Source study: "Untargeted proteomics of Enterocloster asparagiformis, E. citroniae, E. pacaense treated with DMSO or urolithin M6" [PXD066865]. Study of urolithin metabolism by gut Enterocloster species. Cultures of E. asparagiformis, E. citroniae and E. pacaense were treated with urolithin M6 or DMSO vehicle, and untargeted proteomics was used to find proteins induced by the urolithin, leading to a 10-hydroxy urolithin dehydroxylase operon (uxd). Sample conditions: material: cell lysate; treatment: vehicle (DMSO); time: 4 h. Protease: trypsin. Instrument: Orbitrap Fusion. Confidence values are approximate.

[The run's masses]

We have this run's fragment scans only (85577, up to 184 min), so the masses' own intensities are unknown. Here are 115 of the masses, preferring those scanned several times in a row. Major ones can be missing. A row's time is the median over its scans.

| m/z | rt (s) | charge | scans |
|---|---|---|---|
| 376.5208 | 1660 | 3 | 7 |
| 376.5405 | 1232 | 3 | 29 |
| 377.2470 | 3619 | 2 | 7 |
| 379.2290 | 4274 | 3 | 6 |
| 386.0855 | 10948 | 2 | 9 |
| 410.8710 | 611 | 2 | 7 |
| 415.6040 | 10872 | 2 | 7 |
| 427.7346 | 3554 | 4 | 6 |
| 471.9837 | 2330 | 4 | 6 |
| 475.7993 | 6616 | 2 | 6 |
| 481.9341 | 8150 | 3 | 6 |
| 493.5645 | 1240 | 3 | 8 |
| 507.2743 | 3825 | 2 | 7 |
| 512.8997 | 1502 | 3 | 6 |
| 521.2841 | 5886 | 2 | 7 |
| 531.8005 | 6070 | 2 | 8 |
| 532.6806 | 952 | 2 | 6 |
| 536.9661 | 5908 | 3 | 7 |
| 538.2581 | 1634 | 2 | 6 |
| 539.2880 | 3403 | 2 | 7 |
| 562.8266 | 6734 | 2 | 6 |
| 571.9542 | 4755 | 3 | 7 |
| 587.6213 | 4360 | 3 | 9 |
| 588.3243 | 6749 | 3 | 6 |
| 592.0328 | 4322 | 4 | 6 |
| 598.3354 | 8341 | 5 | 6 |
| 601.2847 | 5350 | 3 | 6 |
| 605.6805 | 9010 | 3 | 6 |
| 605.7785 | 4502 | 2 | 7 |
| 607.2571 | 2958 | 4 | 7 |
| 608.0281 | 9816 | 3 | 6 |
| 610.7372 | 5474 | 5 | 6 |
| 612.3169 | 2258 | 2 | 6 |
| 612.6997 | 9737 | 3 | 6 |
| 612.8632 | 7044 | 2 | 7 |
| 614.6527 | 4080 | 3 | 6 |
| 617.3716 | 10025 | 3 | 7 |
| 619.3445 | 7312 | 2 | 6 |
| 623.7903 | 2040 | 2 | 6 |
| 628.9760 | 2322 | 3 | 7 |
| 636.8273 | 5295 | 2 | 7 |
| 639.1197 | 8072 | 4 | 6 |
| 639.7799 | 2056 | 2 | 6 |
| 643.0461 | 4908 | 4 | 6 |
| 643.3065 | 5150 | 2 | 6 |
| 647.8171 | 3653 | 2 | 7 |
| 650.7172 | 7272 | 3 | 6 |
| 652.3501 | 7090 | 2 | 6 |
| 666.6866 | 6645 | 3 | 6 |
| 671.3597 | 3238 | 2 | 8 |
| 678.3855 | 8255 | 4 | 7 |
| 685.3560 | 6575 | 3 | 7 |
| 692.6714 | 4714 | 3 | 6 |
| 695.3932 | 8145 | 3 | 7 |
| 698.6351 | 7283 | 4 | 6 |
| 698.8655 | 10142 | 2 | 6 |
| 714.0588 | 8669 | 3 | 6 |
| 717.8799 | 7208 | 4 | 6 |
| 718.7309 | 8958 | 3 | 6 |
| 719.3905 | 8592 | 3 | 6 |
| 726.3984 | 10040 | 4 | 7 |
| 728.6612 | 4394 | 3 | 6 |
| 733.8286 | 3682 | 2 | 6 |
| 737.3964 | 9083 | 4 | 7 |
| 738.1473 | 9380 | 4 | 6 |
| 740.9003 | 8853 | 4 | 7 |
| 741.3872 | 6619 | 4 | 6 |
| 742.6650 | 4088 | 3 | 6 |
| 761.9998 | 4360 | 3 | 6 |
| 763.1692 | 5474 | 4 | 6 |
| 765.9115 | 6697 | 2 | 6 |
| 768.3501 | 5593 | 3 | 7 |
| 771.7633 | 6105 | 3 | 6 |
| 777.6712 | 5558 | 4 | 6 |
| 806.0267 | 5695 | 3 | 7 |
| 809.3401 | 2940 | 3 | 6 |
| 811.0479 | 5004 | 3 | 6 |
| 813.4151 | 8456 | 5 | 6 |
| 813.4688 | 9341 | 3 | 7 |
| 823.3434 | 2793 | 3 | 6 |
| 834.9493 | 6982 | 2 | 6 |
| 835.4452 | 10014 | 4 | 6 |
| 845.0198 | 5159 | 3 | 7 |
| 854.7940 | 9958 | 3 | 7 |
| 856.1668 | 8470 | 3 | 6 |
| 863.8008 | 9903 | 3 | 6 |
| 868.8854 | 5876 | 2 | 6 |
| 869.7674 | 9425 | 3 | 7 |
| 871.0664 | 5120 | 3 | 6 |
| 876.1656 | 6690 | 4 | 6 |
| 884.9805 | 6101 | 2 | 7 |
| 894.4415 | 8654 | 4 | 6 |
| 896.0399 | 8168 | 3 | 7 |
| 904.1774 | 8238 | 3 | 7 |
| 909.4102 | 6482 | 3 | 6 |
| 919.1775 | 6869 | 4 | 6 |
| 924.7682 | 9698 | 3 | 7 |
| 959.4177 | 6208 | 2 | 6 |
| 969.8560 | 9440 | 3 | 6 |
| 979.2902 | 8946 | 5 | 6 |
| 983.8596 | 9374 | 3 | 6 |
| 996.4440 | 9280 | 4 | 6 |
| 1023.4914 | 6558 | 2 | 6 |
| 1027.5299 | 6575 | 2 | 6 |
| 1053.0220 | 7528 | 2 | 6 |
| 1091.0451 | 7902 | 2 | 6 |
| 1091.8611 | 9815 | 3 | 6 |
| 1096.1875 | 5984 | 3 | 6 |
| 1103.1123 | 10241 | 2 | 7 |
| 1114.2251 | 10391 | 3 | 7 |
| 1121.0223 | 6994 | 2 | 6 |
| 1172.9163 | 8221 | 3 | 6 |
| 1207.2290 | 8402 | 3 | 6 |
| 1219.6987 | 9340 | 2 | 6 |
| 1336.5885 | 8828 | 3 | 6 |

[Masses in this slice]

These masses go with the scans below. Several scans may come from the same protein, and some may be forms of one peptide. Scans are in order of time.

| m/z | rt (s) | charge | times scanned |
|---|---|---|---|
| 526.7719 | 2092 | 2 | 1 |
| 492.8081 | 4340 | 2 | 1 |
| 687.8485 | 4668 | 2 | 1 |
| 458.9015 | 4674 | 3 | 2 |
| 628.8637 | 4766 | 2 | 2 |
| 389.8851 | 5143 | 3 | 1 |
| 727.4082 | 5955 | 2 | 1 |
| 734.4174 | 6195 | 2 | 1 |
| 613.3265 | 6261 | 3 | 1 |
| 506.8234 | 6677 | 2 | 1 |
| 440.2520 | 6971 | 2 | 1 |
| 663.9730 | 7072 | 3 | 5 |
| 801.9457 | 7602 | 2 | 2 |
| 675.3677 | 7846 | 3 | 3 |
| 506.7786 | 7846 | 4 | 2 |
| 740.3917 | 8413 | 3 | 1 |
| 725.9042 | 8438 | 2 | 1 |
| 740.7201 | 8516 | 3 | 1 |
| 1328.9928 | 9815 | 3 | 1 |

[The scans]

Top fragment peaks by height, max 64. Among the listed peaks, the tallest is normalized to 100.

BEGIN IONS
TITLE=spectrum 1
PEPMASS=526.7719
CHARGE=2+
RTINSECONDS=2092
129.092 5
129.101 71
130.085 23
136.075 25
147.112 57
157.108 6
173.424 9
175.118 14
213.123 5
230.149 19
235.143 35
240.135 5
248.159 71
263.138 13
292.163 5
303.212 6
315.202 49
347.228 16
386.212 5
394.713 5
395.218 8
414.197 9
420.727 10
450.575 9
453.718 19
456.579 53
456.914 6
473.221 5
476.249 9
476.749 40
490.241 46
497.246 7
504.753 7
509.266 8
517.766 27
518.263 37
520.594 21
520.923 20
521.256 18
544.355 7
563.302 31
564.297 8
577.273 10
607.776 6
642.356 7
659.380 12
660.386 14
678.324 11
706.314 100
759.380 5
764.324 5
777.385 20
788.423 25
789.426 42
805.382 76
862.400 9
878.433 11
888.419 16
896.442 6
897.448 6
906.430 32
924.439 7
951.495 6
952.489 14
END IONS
Annotated peaks: 147.112 is y1 +K, 248.159 is y2 +T, 347.228 is y3 +V, 563.302 is y5 +SE, 678.324 is y6 +D, 896.442 is y8 +FA, 490.241 is b4, 577.273 is b5 +S, 706.314 is b6 +E, 805.382 is b7 +V, 906.430 is b8 +T, 453.718 is b8++, 129.101 is y1-H2O, 130.085 is y1-NH3, 230.149 is y2-H2O, 878.433 is y8-H2O, 888.419 is b8-H2O, 777.385 is a7, 517.766 is precursor-H2O++, 518.263 is precursor-NH3++, 897.448 is y8 isotope
Sequence: RFADSEVTK
Chance of being right: 0.99

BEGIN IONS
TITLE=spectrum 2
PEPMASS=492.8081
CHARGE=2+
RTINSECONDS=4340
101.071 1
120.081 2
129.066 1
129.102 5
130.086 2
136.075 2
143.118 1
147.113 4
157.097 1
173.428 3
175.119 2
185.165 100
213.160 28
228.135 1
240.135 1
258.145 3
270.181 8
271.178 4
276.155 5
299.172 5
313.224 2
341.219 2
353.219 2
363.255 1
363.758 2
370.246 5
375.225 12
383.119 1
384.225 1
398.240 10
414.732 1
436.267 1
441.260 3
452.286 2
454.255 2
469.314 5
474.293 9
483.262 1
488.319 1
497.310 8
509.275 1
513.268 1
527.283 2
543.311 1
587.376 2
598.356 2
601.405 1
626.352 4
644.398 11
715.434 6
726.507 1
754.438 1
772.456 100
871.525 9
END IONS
Annotated peaks: 147.113 is y1 +K, 276.155 is y2 +E, 375.225 is y3 +V, 474.293 is y4 +V, 587.376 is y5 +I, 644.398 is y6 +G, 715.434 is y7 +A, 772.456 is y8 +G, 871.525 is y9 +V, 436.267 is y9++, 213.160 is b2 +LV, 270.181 is b3 +G, 341.219 is b4 +A, 398.240 is b5 +G, 129.102 is y1-H2O, 130.086 is y1-NH3, 258.145 is y2-H2O, 754.438 is y8-H2O, 185.165 is a2, 313.224 is a4, 370.246 is a5, 101.071 is internal GA-CO, 129.066 is internal GA, 157.097 is internal VG, 228.135 is internal VGA, 299.172 is internal GAGI
Sequence: LVGAGIVVEK
Chance of being right: 0.99

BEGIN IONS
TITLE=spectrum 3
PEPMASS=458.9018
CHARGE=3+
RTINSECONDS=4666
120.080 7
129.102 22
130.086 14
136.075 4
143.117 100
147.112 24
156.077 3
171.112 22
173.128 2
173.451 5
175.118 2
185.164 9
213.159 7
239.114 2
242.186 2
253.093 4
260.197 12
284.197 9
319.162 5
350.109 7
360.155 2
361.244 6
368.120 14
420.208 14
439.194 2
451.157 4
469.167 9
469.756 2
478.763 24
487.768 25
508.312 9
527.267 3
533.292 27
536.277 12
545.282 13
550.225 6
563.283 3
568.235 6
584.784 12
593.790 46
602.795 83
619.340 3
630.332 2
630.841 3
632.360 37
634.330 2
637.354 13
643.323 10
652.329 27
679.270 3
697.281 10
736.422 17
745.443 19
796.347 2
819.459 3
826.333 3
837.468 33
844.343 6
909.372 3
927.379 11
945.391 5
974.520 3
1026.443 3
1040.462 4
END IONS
Annotated peaks: 147.112 is y1 +K, 260.197 is y2 +L, 361.244 is y3 +T, 508.312 is y4 +F, 637.354 is y5 +E, 736.422 is y6 +V, 837.468 is y7 +T, 974.520 is y8 +H, 487.768 is y8++, 545.282 is y9++ +D, 602.795 is y10++ +D, 652.329 is y11++ +V, 171.112 is b2 +AV, 129.102 is y1-H2O, 130.086 is y1-NH3, 242.186 is y2-H2O, 619.340 is y5-H2O, 819.459 is y7-H2O, 478.763 is y8-H2O++, 536.277 is y9-H2O++, 593.790 is y10-H2O++, 643.323 is y11-H2O++, 143.117 is a2, 239.114 is internal HT, 253.093 is internal DH, 368.120 is internal DDH, 469.167 is internal DDHT, 120.080 is F immonium
Sequence: AVDDHTVEFTLK
Chance of being right: 0.99
Another precursor seems to contribute: GLIVITGDK (2+), giving 284.197 is b3, 319.162 is y3, 420.208 is y4, 533.292 is y5, 632.360 is y6, 745.443 is y7

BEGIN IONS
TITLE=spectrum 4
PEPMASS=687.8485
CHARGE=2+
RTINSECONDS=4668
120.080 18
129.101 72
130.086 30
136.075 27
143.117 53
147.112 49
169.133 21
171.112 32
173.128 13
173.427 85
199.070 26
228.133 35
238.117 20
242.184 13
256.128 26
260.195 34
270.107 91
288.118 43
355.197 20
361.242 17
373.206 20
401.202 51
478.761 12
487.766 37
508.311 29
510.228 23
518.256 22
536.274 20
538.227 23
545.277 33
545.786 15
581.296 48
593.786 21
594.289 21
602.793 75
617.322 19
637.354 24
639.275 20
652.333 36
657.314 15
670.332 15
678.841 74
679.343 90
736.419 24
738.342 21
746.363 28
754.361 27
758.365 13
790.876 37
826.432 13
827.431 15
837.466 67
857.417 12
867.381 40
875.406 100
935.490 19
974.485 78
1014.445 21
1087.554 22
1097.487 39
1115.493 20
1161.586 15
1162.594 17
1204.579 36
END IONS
The same neutral mass as scan 3, at another charge and at about the same time. The peaks in common include scan 3's y4, y5, y6, y7, y8++, y9++, y10++ and y11++.
Annotated peaks: 147.112 is y1 +K, 260.195 is y2 +L, 361.242 is y3 +T, 508.311 is y4 +F, 637.354 is y5 +E, 736.419 is y6 +V, 837.466 is y7 +T, 487.766 is y8++ +H, 545.277 is y9++ +D, 1204.579 is y10 +D, 602.793 is y10++, 652.333 is y11++ +V, 171.112 is b2 +AV, 538.227 is b5 +DDH, 639.275 is b6 +T, 738.342 is b7 +V, 867.381 is b8 +E, 1014.445 is b9 +F, 1115.493 is b10 +T, 129.101 is y1-H2O, 130.086 is y1-NH3, 242.184 is y2-H2O, 478.761 is y8-H2O++, 536.274 is y9-H2O++, 593.786 is y10-H2O++, 1097.487 is b10-H2O, 143.117 is a2, 510.228 is a5, 678.841 is precursor-H2O++, 120.080 is F immonium, 594.289 is y10-H2O++ isotope, 679.343 is precursor-H2O++ isotope
Sequence: AVDDHTVEFTLK
Chance of being right: 0.99

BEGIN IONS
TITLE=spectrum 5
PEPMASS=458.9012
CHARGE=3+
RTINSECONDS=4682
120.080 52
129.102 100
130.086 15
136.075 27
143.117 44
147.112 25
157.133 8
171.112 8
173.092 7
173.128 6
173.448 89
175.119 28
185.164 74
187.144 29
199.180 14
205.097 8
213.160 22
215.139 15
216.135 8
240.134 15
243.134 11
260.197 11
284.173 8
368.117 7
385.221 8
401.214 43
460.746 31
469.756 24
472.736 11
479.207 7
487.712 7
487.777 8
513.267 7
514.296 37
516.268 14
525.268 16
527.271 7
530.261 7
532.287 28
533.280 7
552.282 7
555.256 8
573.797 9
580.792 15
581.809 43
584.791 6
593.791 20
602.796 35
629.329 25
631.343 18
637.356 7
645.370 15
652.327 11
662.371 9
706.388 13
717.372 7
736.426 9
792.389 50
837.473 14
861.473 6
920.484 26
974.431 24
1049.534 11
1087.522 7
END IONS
Same neutral mass as scan 4, in a different charge state and at about the same time. Shared peaks include scan 4's b2, y1, y2, y5, y6, y7, y10++ and y11++.
Annotated peaks: 147.112 is y1 +K, 260.197 is y2 +L, 637.356 is y5 +EFT, 736.426 is y6 +V, 837.473 is y7 +T, 602.796 is y10++ +DDH, 652.327 is y11++ +V, 171.112 is b2 +AV, 129.102 is y1-H2O, 130.086 is y1-NH3, 593.791 is y10-H2O++, 143.117 is a2, 368.117 is internal DDH, 120.080 is F immonium
Sequence: AVDDHTVEFTLK
Chance of being right: 0.99
Another precursor seems to contribute: LVIEKYDIPER (3+), giving 175.119 is y1, 213.160 is b2, 401.214 is y3, 514.296 is y4, 629.329 is y5, 792.389 is y6, 861.473 is b7, 920.484 is y7, 1049.534 is y8

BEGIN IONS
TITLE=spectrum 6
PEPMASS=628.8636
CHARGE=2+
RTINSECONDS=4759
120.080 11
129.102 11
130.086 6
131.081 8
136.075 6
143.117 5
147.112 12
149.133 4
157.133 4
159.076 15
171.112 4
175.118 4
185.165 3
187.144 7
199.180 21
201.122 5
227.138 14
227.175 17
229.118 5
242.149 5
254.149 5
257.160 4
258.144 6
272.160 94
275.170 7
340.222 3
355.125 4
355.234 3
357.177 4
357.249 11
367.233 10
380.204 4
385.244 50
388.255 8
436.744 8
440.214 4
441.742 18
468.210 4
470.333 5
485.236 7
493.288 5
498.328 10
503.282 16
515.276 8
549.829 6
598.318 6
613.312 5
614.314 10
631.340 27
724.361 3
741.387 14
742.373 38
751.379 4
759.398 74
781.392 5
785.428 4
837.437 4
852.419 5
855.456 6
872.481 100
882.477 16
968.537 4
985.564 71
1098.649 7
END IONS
Annotated peaks: 147.112 is y1 +K, 275.170 is y2 +Q, 388.255 is y3 +L, 503.282 is y4 +D, 631.340 is y5 +Q, 759.398 is y6 +Q, 380.204 is y6++, 872.481 is y7 +I, 436.744 is y7++, 985.564 is y8 +L, 493.288 is y8++, 1098.649 is y9 +I, 549.829 is y9++, 159.076 is b2 +SA, 272.160 is b3 +I, 385.244 is b4 +L, 498.328 is b5 +I, 129.102 is y1-H2O, 130.086 is y1-NH3, 257.160 is y2-H2O, 258.144 is y2-NH3, 614.314 is y5-NH3, 741.387 is y6-H2O, 742.373 is y6-NH3, 855.456 is y7-NH3, 968.537 is y8-NH3, 254.149 is b3-H2O, 367.233 is b4-H2O, 131.081 is a2, 357.249 is a4, 470.333 is a5, 199.180 is internal IL-CO, 201.122 is internal DL-CO, 227.175 is internal IL, 229.118 is internal DL, 242.149 is internal IQ, 355.234 is internal LIQ, 357.177 is internal QDL, 485.236 is internal IQQD
Sequence: SAILIQQDLQK
Chance of being right: 0.99

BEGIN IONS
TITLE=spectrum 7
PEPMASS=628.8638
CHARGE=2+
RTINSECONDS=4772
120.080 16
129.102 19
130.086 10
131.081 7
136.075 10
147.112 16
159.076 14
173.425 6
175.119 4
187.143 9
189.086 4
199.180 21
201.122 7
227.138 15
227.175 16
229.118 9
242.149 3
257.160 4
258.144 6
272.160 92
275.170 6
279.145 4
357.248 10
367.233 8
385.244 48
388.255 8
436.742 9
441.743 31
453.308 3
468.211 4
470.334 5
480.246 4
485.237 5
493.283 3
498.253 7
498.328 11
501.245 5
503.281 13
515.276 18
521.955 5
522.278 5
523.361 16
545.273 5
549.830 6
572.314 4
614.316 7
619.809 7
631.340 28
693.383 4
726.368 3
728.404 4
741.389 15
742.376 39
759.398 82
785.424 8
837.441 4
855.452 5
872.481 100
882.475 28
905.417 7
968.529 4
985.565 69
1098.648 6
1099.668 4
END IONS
Same precursor as scan 6 and at about the same time. Recurring here: that scan's y5, y6, y7, y7++, y8, y8++, y9 and y9++.
Annotated peaks: 147.112 is y1 +K, 275.170 is y2 +Q, 388.255 is y3 +L, 503.281 is y4 +D, 631.340 is y5 +Q, 759.398 is y6 +Q, 872.481 is y7 +I, 436.742 is y7++, 985.565 is y8 +L, 493.283 is y8++, 1098.648 is y9 +I, 549.830 is y9++, 159.076 is b2 +SA, 272.160 is b3 +I, 385.244 is b4 +L, 498.328 is b5 +I, 129.102 is y1-H2O, 130.086 is y1-NH3, 257.160 is y2-H2O, 258.144 is y2-NH3, 614.316 is y5-NH3, 741.389 is y6-H2O, 742.376 is y6-NH3, 855.452 is y7-NH3, 367.233 is b4-H2O, 131.081 is a2, 357.248 is a4, 470.334 is a5, 199.180 is internal IL-CO, 201.122 is internal DL-CO, 227.175 is internal IL, 229.118 is internal DL, 242.149 is internal IQ, 485.237 is internal IQQD
Sequence: SAILIQQDLQK
Chance of being right: 0.99

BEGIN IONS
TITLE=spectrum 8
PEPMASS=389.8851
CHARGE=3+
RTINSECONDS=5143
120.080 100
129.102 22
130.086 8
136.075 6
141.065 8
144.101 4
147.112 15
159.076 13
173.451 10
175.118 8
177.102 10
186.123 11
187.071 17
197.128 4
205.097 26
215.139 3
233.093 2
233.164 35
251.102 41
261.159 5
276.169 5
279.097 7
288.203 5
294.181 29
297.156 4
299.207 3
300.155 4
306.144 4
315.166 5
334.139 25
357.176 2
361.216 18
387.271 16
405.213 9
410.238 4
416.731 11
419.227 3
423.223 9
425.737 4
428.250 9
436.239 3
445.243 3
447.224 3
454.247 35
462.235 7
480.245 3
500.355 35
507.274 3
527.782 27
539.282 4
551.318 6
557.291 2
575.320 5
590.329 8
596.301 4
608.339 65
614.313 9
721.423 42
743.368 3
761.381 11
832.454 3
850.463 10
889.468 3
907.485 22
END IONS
Annotated peaks: 147.112 is y1 +K, 294.181 is y2 +F, 423.223 is y3 +E, 551.318 is y4 +K, 608.339 is y5 +G, 721.423 is y6 +I, 361.216 is y6++, 850.463 is y7 +E, 425.737 is y7++, 907.485 is y8 +G, 454.247 is y8++, 527.782 is y9++ +F, 261.159 is b2 +LF, 447.224 is b4 +GE, 129.102 is y1-H2O, 130.086 is y1-NH3, 276.169 is y2-H2O, 405.213 is y3-H2O, 590.329 is y5-H2O, 832.454 is y7-H2O, 416.731 is y7-H2O++, 889.468 is y8-H2O, 445.243 is y8-H2O++, 233.164 is a2, 419.227 is a4, 159.076 is internal GE-CO, 177.102 is internal FG-CO, 186.123 is internal GK, 187.071 is internal GE, 205.097 is internal FG, 297.156 is internal GKE-H2O, 299.207 is internal IGK, 300.155 is internal GEI, 315.166 is internal GKE, 334.139 is internal FGE, 357.176 is internal GEIG, 428.250 is internal EIGK, 462.235 is internal GKEF, 120.080 is F immonium
Sequence: LFGEIGKEFK
Chance of being right: 0.99

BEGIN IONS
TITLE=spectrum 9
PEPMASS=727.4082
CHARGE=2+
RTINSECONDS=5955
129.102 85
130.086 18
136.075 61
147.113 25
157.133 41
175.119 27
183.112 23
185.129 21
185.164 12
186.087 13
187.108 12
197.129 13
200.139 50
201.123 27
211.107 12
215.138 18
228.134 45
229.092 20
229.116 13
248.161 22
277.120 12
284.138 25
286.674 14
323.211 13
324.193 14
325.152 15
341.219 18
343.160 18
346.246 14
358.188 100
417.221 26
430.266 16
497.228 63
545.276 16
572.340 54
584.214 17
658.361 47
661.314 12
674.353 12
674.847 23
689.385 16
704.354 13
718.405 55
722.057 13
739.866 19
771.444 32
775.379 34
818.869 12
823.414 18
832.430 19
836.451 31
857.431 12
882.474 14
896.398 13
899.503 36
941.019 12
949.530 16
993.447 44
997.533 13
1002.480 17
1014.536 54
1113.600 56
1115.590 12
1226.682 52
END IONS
Annotated peaks: 175.119 is y1 +R, 417.221 is y4 +GQG, 545.276 is y5 +Q, 658.361 is y6 +L, 771.444 is y7 +L, 899.503 is y8 +Q, 1014.536 is y9 +D, 1113.600 is y10 +V, 1226.682 is y11 +I, 228.134 is b2 +QV, 341.219 is b3 +I, 882.474 is y8-NH3, 211.107 is b2-NH3, 323.211 is b3-H2O, 324.193 is b3-NH3, 200.139 is a2, 718.405 is precursor-H2O++, 343.160 is internal VDQ
Sequence: QVIVDQLLQGQGR
Chance of being right: 0.99

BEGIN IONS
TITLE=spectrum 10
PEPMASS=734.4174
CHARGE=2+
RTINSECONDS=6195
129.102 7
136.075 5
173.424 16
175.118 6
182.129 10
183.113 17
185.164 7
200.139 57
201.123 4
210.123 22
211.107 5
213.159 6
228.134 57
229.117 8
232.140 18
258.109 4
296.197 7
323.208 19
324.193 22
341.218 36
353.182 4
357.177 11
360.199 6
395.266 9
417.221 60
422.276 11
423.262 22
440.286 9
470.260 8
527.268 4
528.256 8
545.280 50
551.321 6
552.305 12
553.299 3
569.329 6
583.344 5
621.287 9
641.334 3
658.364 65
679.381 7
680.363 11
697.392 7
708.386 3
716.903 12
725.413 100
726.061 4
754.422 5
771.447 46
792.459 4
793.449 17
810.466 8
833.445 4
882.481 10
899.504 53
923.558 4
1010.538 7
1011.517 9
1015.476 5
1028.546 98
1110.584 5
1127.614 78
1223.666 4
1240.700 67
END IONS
Annotated peaks: 175.118 is y1 +R, 232.140 is y2 +G, 360.199 is y3 +Q, 417.221 is y4 +G, 545.280 is y5 +Q, 658.364 is y6 +L, 771.447 is y7 +L, 899.504 is y8 +Q, 1028.546 is y9 +E, 1127.614 is y10 +V, 1240.700 is y11 +I, 228.134 is b2 +QV, 341.218 is b3 +I, 440.286 is b4 +V, 569.329 is b5 +E, 697.392 is b6 +Q, 810.466 is b7 +L, 923.558 is b8 +L, 528.256 is y5-NH3, 641.334 is y6-NH3, 754.422 is y7-NH3, 882.481 is y8-NH3, 1010.538 is y9-H2O, 1011.517 is y9-NH3, 1110.584 is y10-NH3, 1223.666 is y11-NH3, 210.123 is b2-H2O, 211.107 is b2-NH3, 323.208 is b3-H2O, 324.193 is b3-NH3, 422.276 is b4-H2O, 423.262 is b4-NH3, 551.321 is b5-H2O, 552.305 is b5-NH3, 679.381 is b6-H2O, 680.363 is b6-NH3, 792.459 is b7-H2O, 793.449 is b7-NH3, 200.139 is a2, 725.413 is precursor-H2O++, 185.164 is internal VI-CO, 201.123 is internal VE-CO, 213.159 is internal VI, 229.117 is internal VE, 258.109 is internal EQ, 357.177 is internal VEQ, 470.260 is internal IVEQ
Sequence: QVIVEQLLQGQGR
Chance of being right: 0.99

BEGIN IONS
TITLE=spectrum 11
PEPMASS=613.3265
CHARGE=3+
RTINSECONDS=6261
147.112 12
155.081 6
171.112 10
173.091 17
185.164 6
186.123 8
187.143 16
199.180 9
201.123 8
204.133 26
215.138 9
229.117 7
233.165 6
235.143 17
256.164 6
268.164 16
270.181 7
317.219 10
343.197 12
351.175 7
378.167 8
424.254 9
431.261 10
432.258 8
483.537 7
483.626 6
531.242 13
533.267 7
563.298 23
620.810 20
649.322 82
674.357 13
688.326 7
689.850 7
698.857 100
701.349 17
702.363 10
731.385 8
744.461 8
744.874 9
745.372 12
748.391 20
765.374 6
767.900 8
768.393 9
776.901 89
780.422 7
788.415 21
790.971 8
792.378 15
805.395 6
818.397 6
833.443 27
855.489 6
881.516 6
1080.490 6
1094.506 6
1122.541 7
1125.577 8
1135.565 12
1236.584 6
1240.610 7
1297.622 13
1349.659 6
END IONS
Annotated peaks: 147.112 is y1 +K, 531.242 is y5, 1135.565 is y10, 674.357 is y12++ +IV, 788.415 is y14++ +DI, 378.167 is b3 +VYD, 235.143 is a2
Sequence: VYDIIVSKEFLGPDDK
Chance of being right: 0.50

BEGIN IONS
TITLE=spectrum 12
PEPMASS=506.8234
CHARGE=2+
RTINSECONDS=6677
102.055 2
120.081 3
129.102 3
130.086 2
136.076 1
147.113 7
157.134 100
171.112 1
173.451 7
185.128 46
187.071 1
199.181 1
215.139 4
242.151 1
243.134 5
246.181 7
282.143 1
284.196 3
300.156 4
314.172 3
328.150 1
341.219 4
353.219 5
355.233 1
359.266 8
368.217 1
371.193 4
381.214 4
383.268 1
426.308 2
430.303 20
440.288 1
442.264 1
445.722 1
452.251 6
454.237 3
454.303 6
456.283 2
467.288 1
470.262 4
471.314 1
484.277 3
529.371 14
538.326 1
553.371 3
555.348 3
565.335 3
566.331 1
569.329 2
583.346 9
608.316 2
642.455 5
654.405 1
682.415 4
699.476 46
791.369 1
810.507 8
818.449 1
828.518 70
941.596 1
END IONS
Annotated peaks: 147.113 is y1 +K, 246.181 is y2 +V, 359.266 is y3 +L, 430.303 is y4 +A, 529.371 is y5 +V, 642.455 is y6 +L, 699.476 is y7 +G, 828.518 is y8 +E, 941.596 is y9 +L, 185.128 is b2 +AL, 314.172 is b3 +E, 371.193 is b4 +G, 484.277 is b5 +L, 583.346 is b6 +V, 129.102 is y1-H2O, 130.086 is y1-NH3, 810.507 is y8-H2O, 565.335 is b6-H2O, 157.134 is a2, 456.283 is a5, 555.348 is a6, 171.112 is internal GL, 187.071 is internal EG, 215.139 is internal LE-CO, 243.134 is internal LE, 282.143 is internal LEG-H2O, 284.196 is internal LVA, 300.156 is internal LEG, 341.219 is internal GLVA, 383.268 is internal VALV, 102.055 is E immonium
Sequence: ALEGLVALVK
Chance of being right: 0.99

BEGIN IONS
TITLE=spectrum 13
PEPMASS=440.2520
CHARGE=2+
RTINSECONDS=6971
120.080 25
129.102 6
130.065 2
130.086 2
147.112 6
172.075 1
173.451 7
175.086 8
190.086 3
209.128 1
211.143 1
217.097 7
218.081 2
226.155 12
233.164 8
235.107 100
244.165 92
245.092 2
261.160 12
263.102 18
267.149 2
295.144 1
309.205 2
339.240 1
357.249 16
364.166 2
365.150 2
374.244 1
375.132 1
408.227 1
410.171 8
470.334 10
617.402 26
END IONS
Annotated peaks: 147.112 is y1 +K, 244.165 is y2 +P, 357.249 is y3 +I, 470.334 is y4 +I, 617.402 is y5 +F, 309.205 is y5++, 263.102 is b2 +DF, 410.171 is b3 +F, 129.102 is y1-H2O, 130.086 is y1-NH3, 226.155 is y2-H2O, 339.240 is y3-H2O, 245.092 is b2-H2O, 235.107 is a2, 211.143 is internal IP, 233.164 is internal FI-CO, 261.160 is internal FI, 267.149 is internal FF-CO, 295.144 is internal FF, 374.244 is internal FII, 408.227 is internal FFI, 120.080 is F immonium
Sequence: DFFIIPK
Chance of being right: 0.99

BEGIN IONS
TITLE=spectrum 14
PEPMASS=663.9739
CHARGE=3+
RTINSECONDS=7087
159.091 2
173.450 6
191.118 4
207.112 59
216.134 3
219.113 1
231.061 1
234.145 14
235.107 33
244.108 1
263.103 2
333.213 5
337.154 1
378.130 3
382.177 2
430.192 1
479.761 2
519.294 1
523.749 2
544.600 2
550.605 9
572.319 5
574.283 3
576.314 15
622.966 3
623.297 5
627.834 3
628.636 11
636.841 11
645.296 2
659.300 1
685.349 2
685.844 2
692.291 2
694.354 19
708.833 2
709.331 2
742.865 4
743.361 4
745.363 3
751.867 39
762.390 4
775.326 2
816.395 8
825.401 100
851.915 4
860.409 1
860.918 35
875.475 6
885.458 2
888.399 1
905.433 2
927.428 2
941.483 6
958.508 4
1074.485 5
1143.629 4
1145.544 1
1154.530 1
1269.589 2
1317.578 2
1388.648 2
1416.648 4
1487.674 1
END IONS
Annotated peaks: no ion series assigned
Sequence: unidentified

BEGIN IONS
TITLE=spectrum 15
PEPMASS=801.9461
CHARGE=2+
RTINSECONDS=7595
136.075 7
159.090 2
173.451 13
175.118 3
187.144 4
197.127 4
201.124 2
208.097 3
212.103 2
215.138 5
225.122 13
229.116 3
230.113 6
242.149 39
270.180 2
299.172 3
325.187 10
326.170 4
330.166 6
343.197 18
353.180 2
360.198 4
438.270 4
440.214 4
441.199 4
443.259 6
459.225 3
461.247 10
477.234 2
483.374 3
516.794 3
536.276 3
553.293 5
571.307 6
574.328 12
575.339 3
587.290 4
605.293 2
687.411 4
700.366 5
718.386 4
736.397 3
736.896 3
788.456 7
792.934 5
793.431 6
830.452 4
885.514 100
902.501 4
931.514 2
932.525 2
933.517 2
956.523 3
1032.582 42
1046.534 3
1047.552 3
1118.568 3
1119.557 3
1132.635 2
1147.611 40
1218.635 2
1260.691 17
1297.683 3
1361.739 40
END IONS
Annotated peaks: 175.118 is y1 +R, 360.198 is y3 +NA, 461.247 is y4 +T, 574.328 is y5 +L, 687.411 is y6 +L, 788.456 is y7 +T, 885.514 is y8 +P, 443.259 is y8++, 1032.582 is y9 +F, 516.794 is y9++, 1147.611 is y10 +D, 1260.691 is y11 +L, 1361.739 is y12 +T, 242.149 is b2 +IQ, 343.197 is b3 +T, 571.307 is b5 +LD, 736.397 is y13-H2O++, 736.896 is y13-NH3++, 225.122 is b2-NH3, 325.187 is b3-H2O, 326.170 is b3-NH3, 438.270 is b4-H2O, 553.293 is b5-H2O, 700.366 is b6-H2O, 792.934 is precursor-H2O++, 793.431 is precursor-NH3++, 187.144 is internal TL-CO, 197.127 is internal TL-H2O, 201.124 is internal LD-CO, 212.103 is internal QT-H2O, 215.138 is internal TL, 229.116 is internal LD, 230.113 is internal QT, 330.166 is internal TLD, 477.234 is internal TLDF
Sequence: IQTLDFPTLLTNAR
Chance of being right: 0.99

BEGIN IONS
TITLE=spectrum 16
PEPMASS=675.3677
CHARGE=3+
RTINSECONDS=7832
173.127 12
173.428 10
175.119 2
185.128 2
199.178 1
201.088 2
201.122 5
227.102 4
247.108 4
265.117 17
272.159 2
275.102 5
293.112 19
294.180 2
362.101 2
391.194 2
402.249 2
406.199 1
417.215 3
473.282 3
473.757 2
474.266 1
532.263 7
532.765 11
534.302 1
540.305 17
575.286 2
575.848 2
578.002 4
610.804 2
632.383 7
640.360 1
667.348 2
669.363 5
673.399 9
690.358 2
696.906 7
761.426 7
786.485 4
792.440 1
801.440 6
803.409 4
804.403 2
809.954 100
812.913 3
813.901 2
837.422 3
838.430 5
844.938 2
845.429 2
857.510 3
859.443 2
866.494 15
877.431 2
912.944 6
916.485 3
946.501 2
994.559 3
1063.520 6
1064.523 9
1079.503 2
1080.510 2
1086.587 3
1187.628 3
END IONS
Annotated peaks: 175.119 is y1 +R, 402.249 is y3 +IN, 473.282 is y4 +A, 673.399 is y6 +SL, 786.485 is y7 +I, 857.510 is y8 +A, 994.559 is y9 +H, 575.848 is y10++ +R, 632.383 is y11++ +I, 696.906 is y12++ +E, 761.426 is y13++ +E, 809.954 is y14++ +P, 540.305 is y14+++, 866.494 is y15++ +L, 578.002 is y15+++, 293.112 is b2 +EY, 406.199 is b3 +L, 801.440 is y14-NH3++, 275.102 is b2-H2O, 575.286 is b9-H2O++, 610.804 is b10-H2O++, 667.348 is b11-H2O++, 803.409 is b14-NH3++, 916.485 is b16-H2O++, 265.117 is a2, 669.363 is precursor-H2O+++, 173.127 is internal IS-CO, 185.128 is internal AI, 201.122 is internal IS, 227.102 is internal PE, 272.159 is internal AIS
Sequence: EYLPEEIRHAISLAINR
Chance of being right: 0.99

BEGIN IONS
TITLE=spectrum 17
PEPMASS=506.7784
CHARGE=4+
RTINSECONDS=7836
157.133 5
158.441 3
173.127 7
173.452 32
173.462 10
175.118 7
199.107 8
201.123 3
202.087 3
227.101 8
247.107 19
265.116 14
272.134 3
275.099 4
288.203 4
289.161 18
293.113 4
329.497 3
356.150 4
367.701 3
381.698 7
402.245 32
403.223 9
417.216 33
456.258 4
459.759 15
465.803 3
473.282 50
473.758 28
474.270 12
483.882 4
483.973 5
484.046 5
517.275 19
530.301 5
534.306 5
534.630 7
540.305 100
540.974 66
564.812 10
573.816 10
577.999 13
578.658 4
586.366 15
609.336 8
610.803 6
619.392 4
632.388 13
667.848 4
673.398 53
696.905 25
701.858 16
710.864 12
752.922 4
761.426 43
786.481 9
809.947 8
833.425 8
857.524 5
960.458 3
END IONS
Same neutral mass as scan 16, in a different charge state and at about the same time. Shared peaks include that scan's y7, y8, y11++, y12++, y13++, y14++, y14+++ and y15+++.
Annotated peaks: 175.118 is y1 +R, 289.161 is y2 +N, 402.245 is y3 +I, 473.282 is y4 +A, 586.366 is y5 +L, 673.398 is y6 +S, 786.481 is y7 +I, 857.524 is y8 +A, 632.388 is y11++ +IRH, 696.905 is y12++ +E, 761.426 is y13++ +E, 809.947 is y14++ +P, 540.305 is y14+++, 577.999 is y15+++ +L, 293.113 is b2 +EY, 272.134 is y2-NH3, 456.258 is y4-NH3, 275.099 is b2-H2O, 610.803 is b10-H2O++, 710.864 is b12-H2O++, 265.116 is a2, 173.127 is internal IS-CO, 199.107 is internal PE-CO, 201.123 is internal IS, 227.101 is internal PE
Sequence: EYLPEEIRHAISLAINR
Chance of being right: 0.99

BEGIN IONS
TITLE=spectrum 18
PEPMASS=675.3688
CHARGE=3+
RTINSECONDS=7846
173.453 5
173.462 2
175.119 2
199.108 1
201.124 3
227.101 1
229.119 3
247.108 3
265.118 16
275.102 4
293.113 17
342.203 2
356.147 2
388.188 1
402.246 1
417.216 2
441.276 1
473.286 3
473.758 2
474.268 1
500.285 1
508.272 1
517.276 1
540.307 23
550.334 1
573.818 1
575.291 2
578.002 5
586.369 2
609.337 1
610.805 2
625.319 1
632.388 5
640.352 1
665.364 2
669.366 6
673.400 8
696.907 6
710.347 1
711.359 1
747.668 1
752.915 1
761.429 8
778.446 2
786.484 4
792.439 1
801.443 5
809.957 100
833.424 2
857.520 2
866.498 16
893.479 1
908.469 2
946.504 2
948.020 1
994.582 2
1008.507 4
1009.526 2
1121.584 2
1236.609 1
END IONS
Same neutral mass as scan 17, in a different charge state and at about the same time. Recurring here: that scan's y7, y8, y11++, y12++, y13++, y14++, y14+++ and y15+++.
Annotated peaks: 175.119 is y1 +R, 402.246 is y3 +IN, 473.286 is y4 +A, 586.369 is y5 +L, 673.400 is y6 +S, 786.484 is y7 +I, 857.520 is y8 +A, 994.582 is y9 +H, 632.388 is y11++ +IR, 696.907 is y12++ +E, 761.429 is y13++ +E, 809.957 is y14++ +P, 540.307 is y14+++, 866.498 is y15++ +L, 578.002 is y15+++, 293.113 is b2 +EY, 752.915 is y13-NH3++, 801.443 is y14-NH3++, 275.102 is b2-H2O, 388.188 is b3-H2O, 575.291 is b9-H2O++, 610.805 is b10-H2O++, 711.359 is b12-NH3++, 265.118 is a2, 669.366 is precursor-H2O+++, 199.108 is internal PE-CO, 201.124 is internal IS, 227.101 is internal PE, 356.147 is internal PEE
Sequence: EYLPEEIRHAISLAINR
Chance of being right: 0.99

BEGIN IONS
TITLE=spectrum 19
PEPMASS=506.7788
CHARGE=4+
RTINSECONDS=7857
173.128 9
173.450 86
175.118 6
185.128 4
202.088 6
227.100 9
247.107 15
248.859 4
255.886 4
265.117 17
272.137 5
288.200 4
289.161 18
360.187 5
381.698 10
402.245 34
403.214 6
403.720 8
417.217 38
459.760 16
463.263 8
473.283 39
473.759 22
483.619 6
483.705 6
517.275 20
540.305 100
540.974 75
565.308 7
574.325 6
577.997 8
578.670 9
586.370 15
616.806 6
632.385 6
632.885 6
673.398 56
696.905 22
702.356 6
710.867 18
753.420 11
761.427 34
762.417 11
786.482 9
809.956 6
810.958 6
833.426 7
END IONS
Same neutral mass as scan 18, in a different charge state and at about the same time. Recurring here: scan 18's y6, y7, y11++, y12++, y13++, y14++, y14+++ and y15+++.
Annotated peaks: 175.118 is y1 +R, 289.161 is y2 +N, 402.245 is y3 +I, 473.283 is y4 +A, 586.370 is y5 +L, 673.398 is y6 +S, 786.482 is y7 +I, 632.385 is y11++, 696.905 is y12++ +E, 761.427 is y13++ +E, 809.956 is y14++ +P, 540.305 is y14+++, 577.997 is y15+++ +L, 272.137 is y2-NH3, 710.867 is b12-H2O++, 265.117 is a2, 185.128 is internal AI, 632.885 is y11++ isotope
Sequence: EYLPEEIRHAISLAINR
Chance of being right: 0.99

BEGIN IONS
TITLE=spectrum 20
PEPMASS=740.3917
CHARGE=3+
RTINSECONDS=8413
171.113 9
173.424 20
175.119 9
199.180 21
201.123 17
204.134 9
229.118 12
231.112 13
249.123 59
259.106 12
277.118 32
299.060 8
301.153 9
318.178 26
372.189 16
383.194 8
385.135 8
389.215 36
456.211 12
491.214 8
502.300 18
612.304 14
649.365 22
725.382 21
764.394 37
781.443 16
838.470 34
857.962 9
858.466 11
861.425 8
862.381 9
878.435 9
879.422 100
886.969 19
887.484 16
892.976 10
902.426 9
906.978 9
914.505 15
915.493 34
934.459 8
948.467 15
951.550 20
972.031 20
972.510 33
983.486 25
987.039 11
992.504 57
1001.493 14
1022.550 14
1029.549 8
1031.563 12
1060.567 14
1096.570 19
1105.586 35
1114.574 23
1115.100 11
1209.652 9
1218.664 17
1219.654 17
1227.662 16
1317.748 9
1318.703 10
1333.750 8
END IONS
Annotated peaks: 204.134 is y2 +GK, 318.178 is y3 +N, 389.215 is y4 +A, 502.300 is y5 +L, 649.365 is y6 +F, 764.394 is y7 +D, 879.422 is y8 +D, 992.504 is y9 +I, 1105.586 is y10 +L, 1218.664 is y11 +L, 1317.748 is y12 +V, 886.969 is y16++, 915.493 is y17++ +G, 972.031 is y18++ +L, 277.118 is b2 +EF, 902.426 is b8, 1001.493 is b9 +V, 1114.574 is b10 +L, 1227.662 is b11 +L, 301.153 is y3-NH3, 862.381 is y8-NH3, 259.106 is b2-H2O, 372.189 is b3-H2O, 983.486 is b9-H2O, 1096.570 is b10-H2O, 1209.652 is b11-H2O, 906.978 is b16-H2O++, 249.123 is a2, 171.113 is internal LG, 201.123 is internal ID-CO, 229.118 is internal ID, 383.194 is internal LGPD, 385.135 is internal GPDD, 456.211 is internal PDDK, 491.214 is internal IDDF
Sequence: EFLGPDDKVLLIDDFLANGK
Chance of being right: 0.99

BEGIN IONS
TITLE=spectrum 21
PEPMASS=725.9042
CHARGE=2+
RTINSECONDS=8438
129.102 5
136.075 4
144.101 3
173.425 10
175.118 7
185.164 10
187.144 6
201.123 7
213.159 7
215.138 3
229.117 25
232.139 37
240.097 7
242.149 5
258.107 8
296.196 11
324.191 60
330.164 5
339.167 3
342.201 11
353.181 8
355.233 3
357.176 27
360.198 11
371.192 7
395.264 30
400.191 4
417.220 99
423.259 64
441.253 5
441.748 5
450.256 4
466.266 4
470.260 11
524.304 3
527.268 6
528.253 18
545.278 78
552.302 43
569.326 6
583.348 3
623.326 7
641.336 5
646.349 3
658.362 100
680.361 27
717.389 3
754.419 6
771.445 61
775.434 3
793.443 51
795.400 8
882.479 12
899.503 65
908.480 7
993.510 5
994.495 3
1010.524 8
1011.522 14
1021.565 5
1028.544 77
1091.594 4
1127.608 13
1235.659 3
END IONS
Against scan 10, this peptide measures about 17.03 Da lighter. Recurring here: that scan's y3, y4, y5, y6, y7, y8, y9 and y10. Shifted by that mass: scan 10's b3 to 324.191, b4 to 423.259, b5 to 552.302, b6 to 680.361, b7 to 793.443.
Annotated peaks: 175.118 is y1 +R, 232.139 is y2 +G, 360.198 is y3 +Q, 417.220 is y4 +G, 545.278 is y5 +Q, 658.362 is y6 +L, 771.445 is y7 +L, 899.503 is y8 +Q, 450.256 is y8++, 1028.544 is y9 +E, 1127.608 is y10 +V, 324.191 is b3 +[-17.0265]-QVI, 423.259 is b4 +V, 552.302 is b5 +E, 680.361 is b6 +Q, 793.443 is b7 +L, 400.191 is y4-NH3, 528.253 is y5-NH3, 641.336 is y6-NH3, 754.419 is y7-NH3, 882.479 is y8-NH3, 1011.522 is y9-NH3, 775.434 is b7-H2O, 296.196 is a3, 395.264 is a4, 524.304 is a5, 717.389 is precursor-NH3++, 185.164 is internal VI-CO, 201.123 is internal VE-CO, 213.159 is internal VI, 229.117 is internal VE, 240.097 is internal EQ-H2O, 242.149 is internal QL, 258.107 is internal EQ, 339.167 is internal VEQ-H2O, 342.201 is internal IVE, 353.181 is internal EQL-H2O, 355.233 is internal QLL, 357.176 is internal VEQ, 371.192 is internal EQL, 470.260 is internal IVEQ
Sequence: [-17.0265]-QVIVEQLLQGQGR
Chance of being right: 0.99

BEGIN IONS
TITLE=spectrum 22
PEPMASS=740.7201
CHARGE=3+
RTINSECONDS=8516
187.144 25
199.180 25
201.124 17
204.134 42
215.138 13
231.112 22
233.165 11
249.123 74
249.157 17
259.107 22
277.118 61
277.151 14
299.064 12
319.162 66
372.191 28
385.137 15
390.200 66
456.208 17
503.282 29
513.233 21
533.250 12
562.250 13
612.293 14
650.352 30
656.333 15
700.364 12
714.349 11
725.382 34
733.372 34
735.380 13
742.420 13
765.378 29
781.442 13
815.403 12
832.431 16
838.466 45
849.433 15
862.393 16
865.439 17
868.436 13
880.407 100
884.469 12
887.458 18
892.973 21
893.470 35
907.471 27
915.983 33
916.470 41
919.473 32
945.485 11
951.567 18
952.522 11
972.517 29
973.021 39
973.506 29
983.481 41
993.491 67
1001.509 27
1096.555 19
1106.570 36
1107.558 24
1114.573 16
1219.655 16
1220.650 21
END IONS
Compared with scan 20, the neutral mass is about 0.99 Da heavier. The peaks in common include that scan's b2, b9, b10 and y2. Shifted by that mass: that scan's y3 to 319.162, y5 to 503.282, y6 to 650.352, y7 to 765.378, y8 to 880.407.
Annotated peaks: 204.134 is y2 +GK, 319.162 is y3 +N[+0.9840], 503.282 is y5 +LA, 650.352 is y6 +F, 765.378 is y7 +D, 880.407 is y8 +D, 993.491 is y9 +I, 1106.570 is y10 +L, 1219.655 is y11 +L, 887.458 is y16++, 972.517 is y18++ +LG, 277.118 is b2 +EF, 390.200 is b3 +L, 1001.509 is b9, 1114.573 is b10 +L, 915.983 is b16++, 862.393 is y8-H2O, 259.107 is b2-H2O, 372.191 is b3-H2O, 983.481 is b9-H2O, 1096.555 is b10-H2O, 907.471 is b16-NH3++, 249.123 is a2, 385.137 is internal GPDD, 456.208 is internal PDDK, 973.021 is y18++ isotope, 1220.650 is y11 isotope
Sequence: EFLGPDDKVLLIDDFLAN[+0.9840]GK
Chance of being right: 0.99

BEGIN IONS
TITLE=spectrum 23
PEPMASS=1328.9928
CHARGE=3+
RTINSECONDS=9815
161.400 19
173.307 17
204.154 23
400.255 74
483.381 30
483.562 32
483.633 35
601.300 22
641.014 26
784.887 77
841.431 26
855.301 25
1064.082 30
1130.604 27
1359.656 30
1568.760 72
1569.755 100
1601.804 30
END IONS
Annotated peaks: 400.255 is y4, 1568.760 is y15, 784.887 is y15++, 841.431 is y16++ +I, 1569.755 is y31-NH3++
Sequence: VQSSNILSGLMSGEIDALSGNTQIPLADWDAANNTPGVK with an M+1 precursor
Chance of being right: 0.55

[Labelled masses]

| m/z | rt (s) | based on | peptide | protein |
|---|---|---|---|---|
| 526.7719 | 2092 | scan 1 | RFADSEVTK | xpt |
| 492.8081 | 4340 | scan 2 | LVGAGIVVEK | xpt |
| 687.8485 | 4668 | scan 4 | AVDDHTVEFTLK | Peptide ABC transporter substrate-binding protein (A0ABV1D761) |
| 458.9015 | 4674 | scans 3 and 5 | AVDDHTVEFTLK | Peptide ABC transporter substrate-binding protein (A0ABV1D761) |
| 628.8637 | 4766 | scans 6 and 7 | SAILIQQDLQK | Peptide ABC transporter substrate-binding protein (A0ABV1D761) |
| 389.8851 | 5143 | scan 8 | LFGEIGKEFK | xpt |
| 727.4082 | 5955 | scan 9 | QVIVDQLLQGQGR | a variant or close relative of Peptide ABC transporter substrate-binding protein (A0ABV1D761) |
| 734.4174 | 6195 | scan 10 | QVIVEQLLQGQGR | Peptide ABC transporter substrate-binding protein (A0ABV1D761) |
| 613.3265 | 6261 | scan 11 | VYDIIVSKEFLGPDDK (only a guess) | xpt, if the peptide is right |
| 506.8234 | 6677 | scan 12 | ALEGLVALVK | xpt |
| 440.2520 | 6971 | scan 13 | DFFIIPK | Peptide ABC transporter substrate-binding protein (A0ABV1D761) |
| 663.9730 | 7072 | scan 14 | unknown | - |
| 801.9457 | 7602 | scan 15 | IQTLDFPTLLTNAR | Peptide ABC transporter substrate-binding protein (A0ABV1D761) |
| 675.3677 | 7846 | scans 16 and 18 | EYLPEEIRHAISLAINR | Peptide ABC transporter substrate-binding protein (A0ABV1D761) |
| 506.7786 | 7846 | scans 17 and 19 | EYLPEEIRHAISLAINR | Peptide ABC transporter substrate-binding protein (A0ABV1D761) |
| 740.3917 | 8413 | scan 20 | EFLGPDDKVLLIDDFLANGK | xpt |
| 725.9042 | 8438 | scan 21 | [-17.0265]-QVIVEQLLQGQGR | Peptide ABC transporter substrate-binding protein (A0ABV1D761) |
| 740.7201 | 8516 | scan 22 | EFLGPDDKVLLIDDFLAN[+0.9840]GK | xpt |
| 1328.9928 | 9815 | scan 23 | VQSSNILSGLMSGEIDALSGNTQIPLADWDAANNTPGVK with an M+1 precursor (uncertain) | Peptide ABC transporter substrate-binding protein (A0ABV1D761), if the peptide is right |

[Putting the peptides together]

- Scans 1, 2, 8, 12, 20 and 22: 5 peptides of Xanthine phosphoribosyltransferase (xpt, C0DAE5, [Clostridium] asparagiforme). These scans cover residues 68-77, 79-87, 146-175 and 181-190 of its 228 residues. Scan 11 may belong here too.
- Scans 3, 4, 5, 6, 7, 9, 10, 13, 15, 16, 17, 18, 19 and 21: 7 peptides of Peptide ABC transporter substrate-binding protein (WMQ36_08105, A0ABV1D761, Enterocloster hominis) or of its close relatives. Scan 23 may belong here too.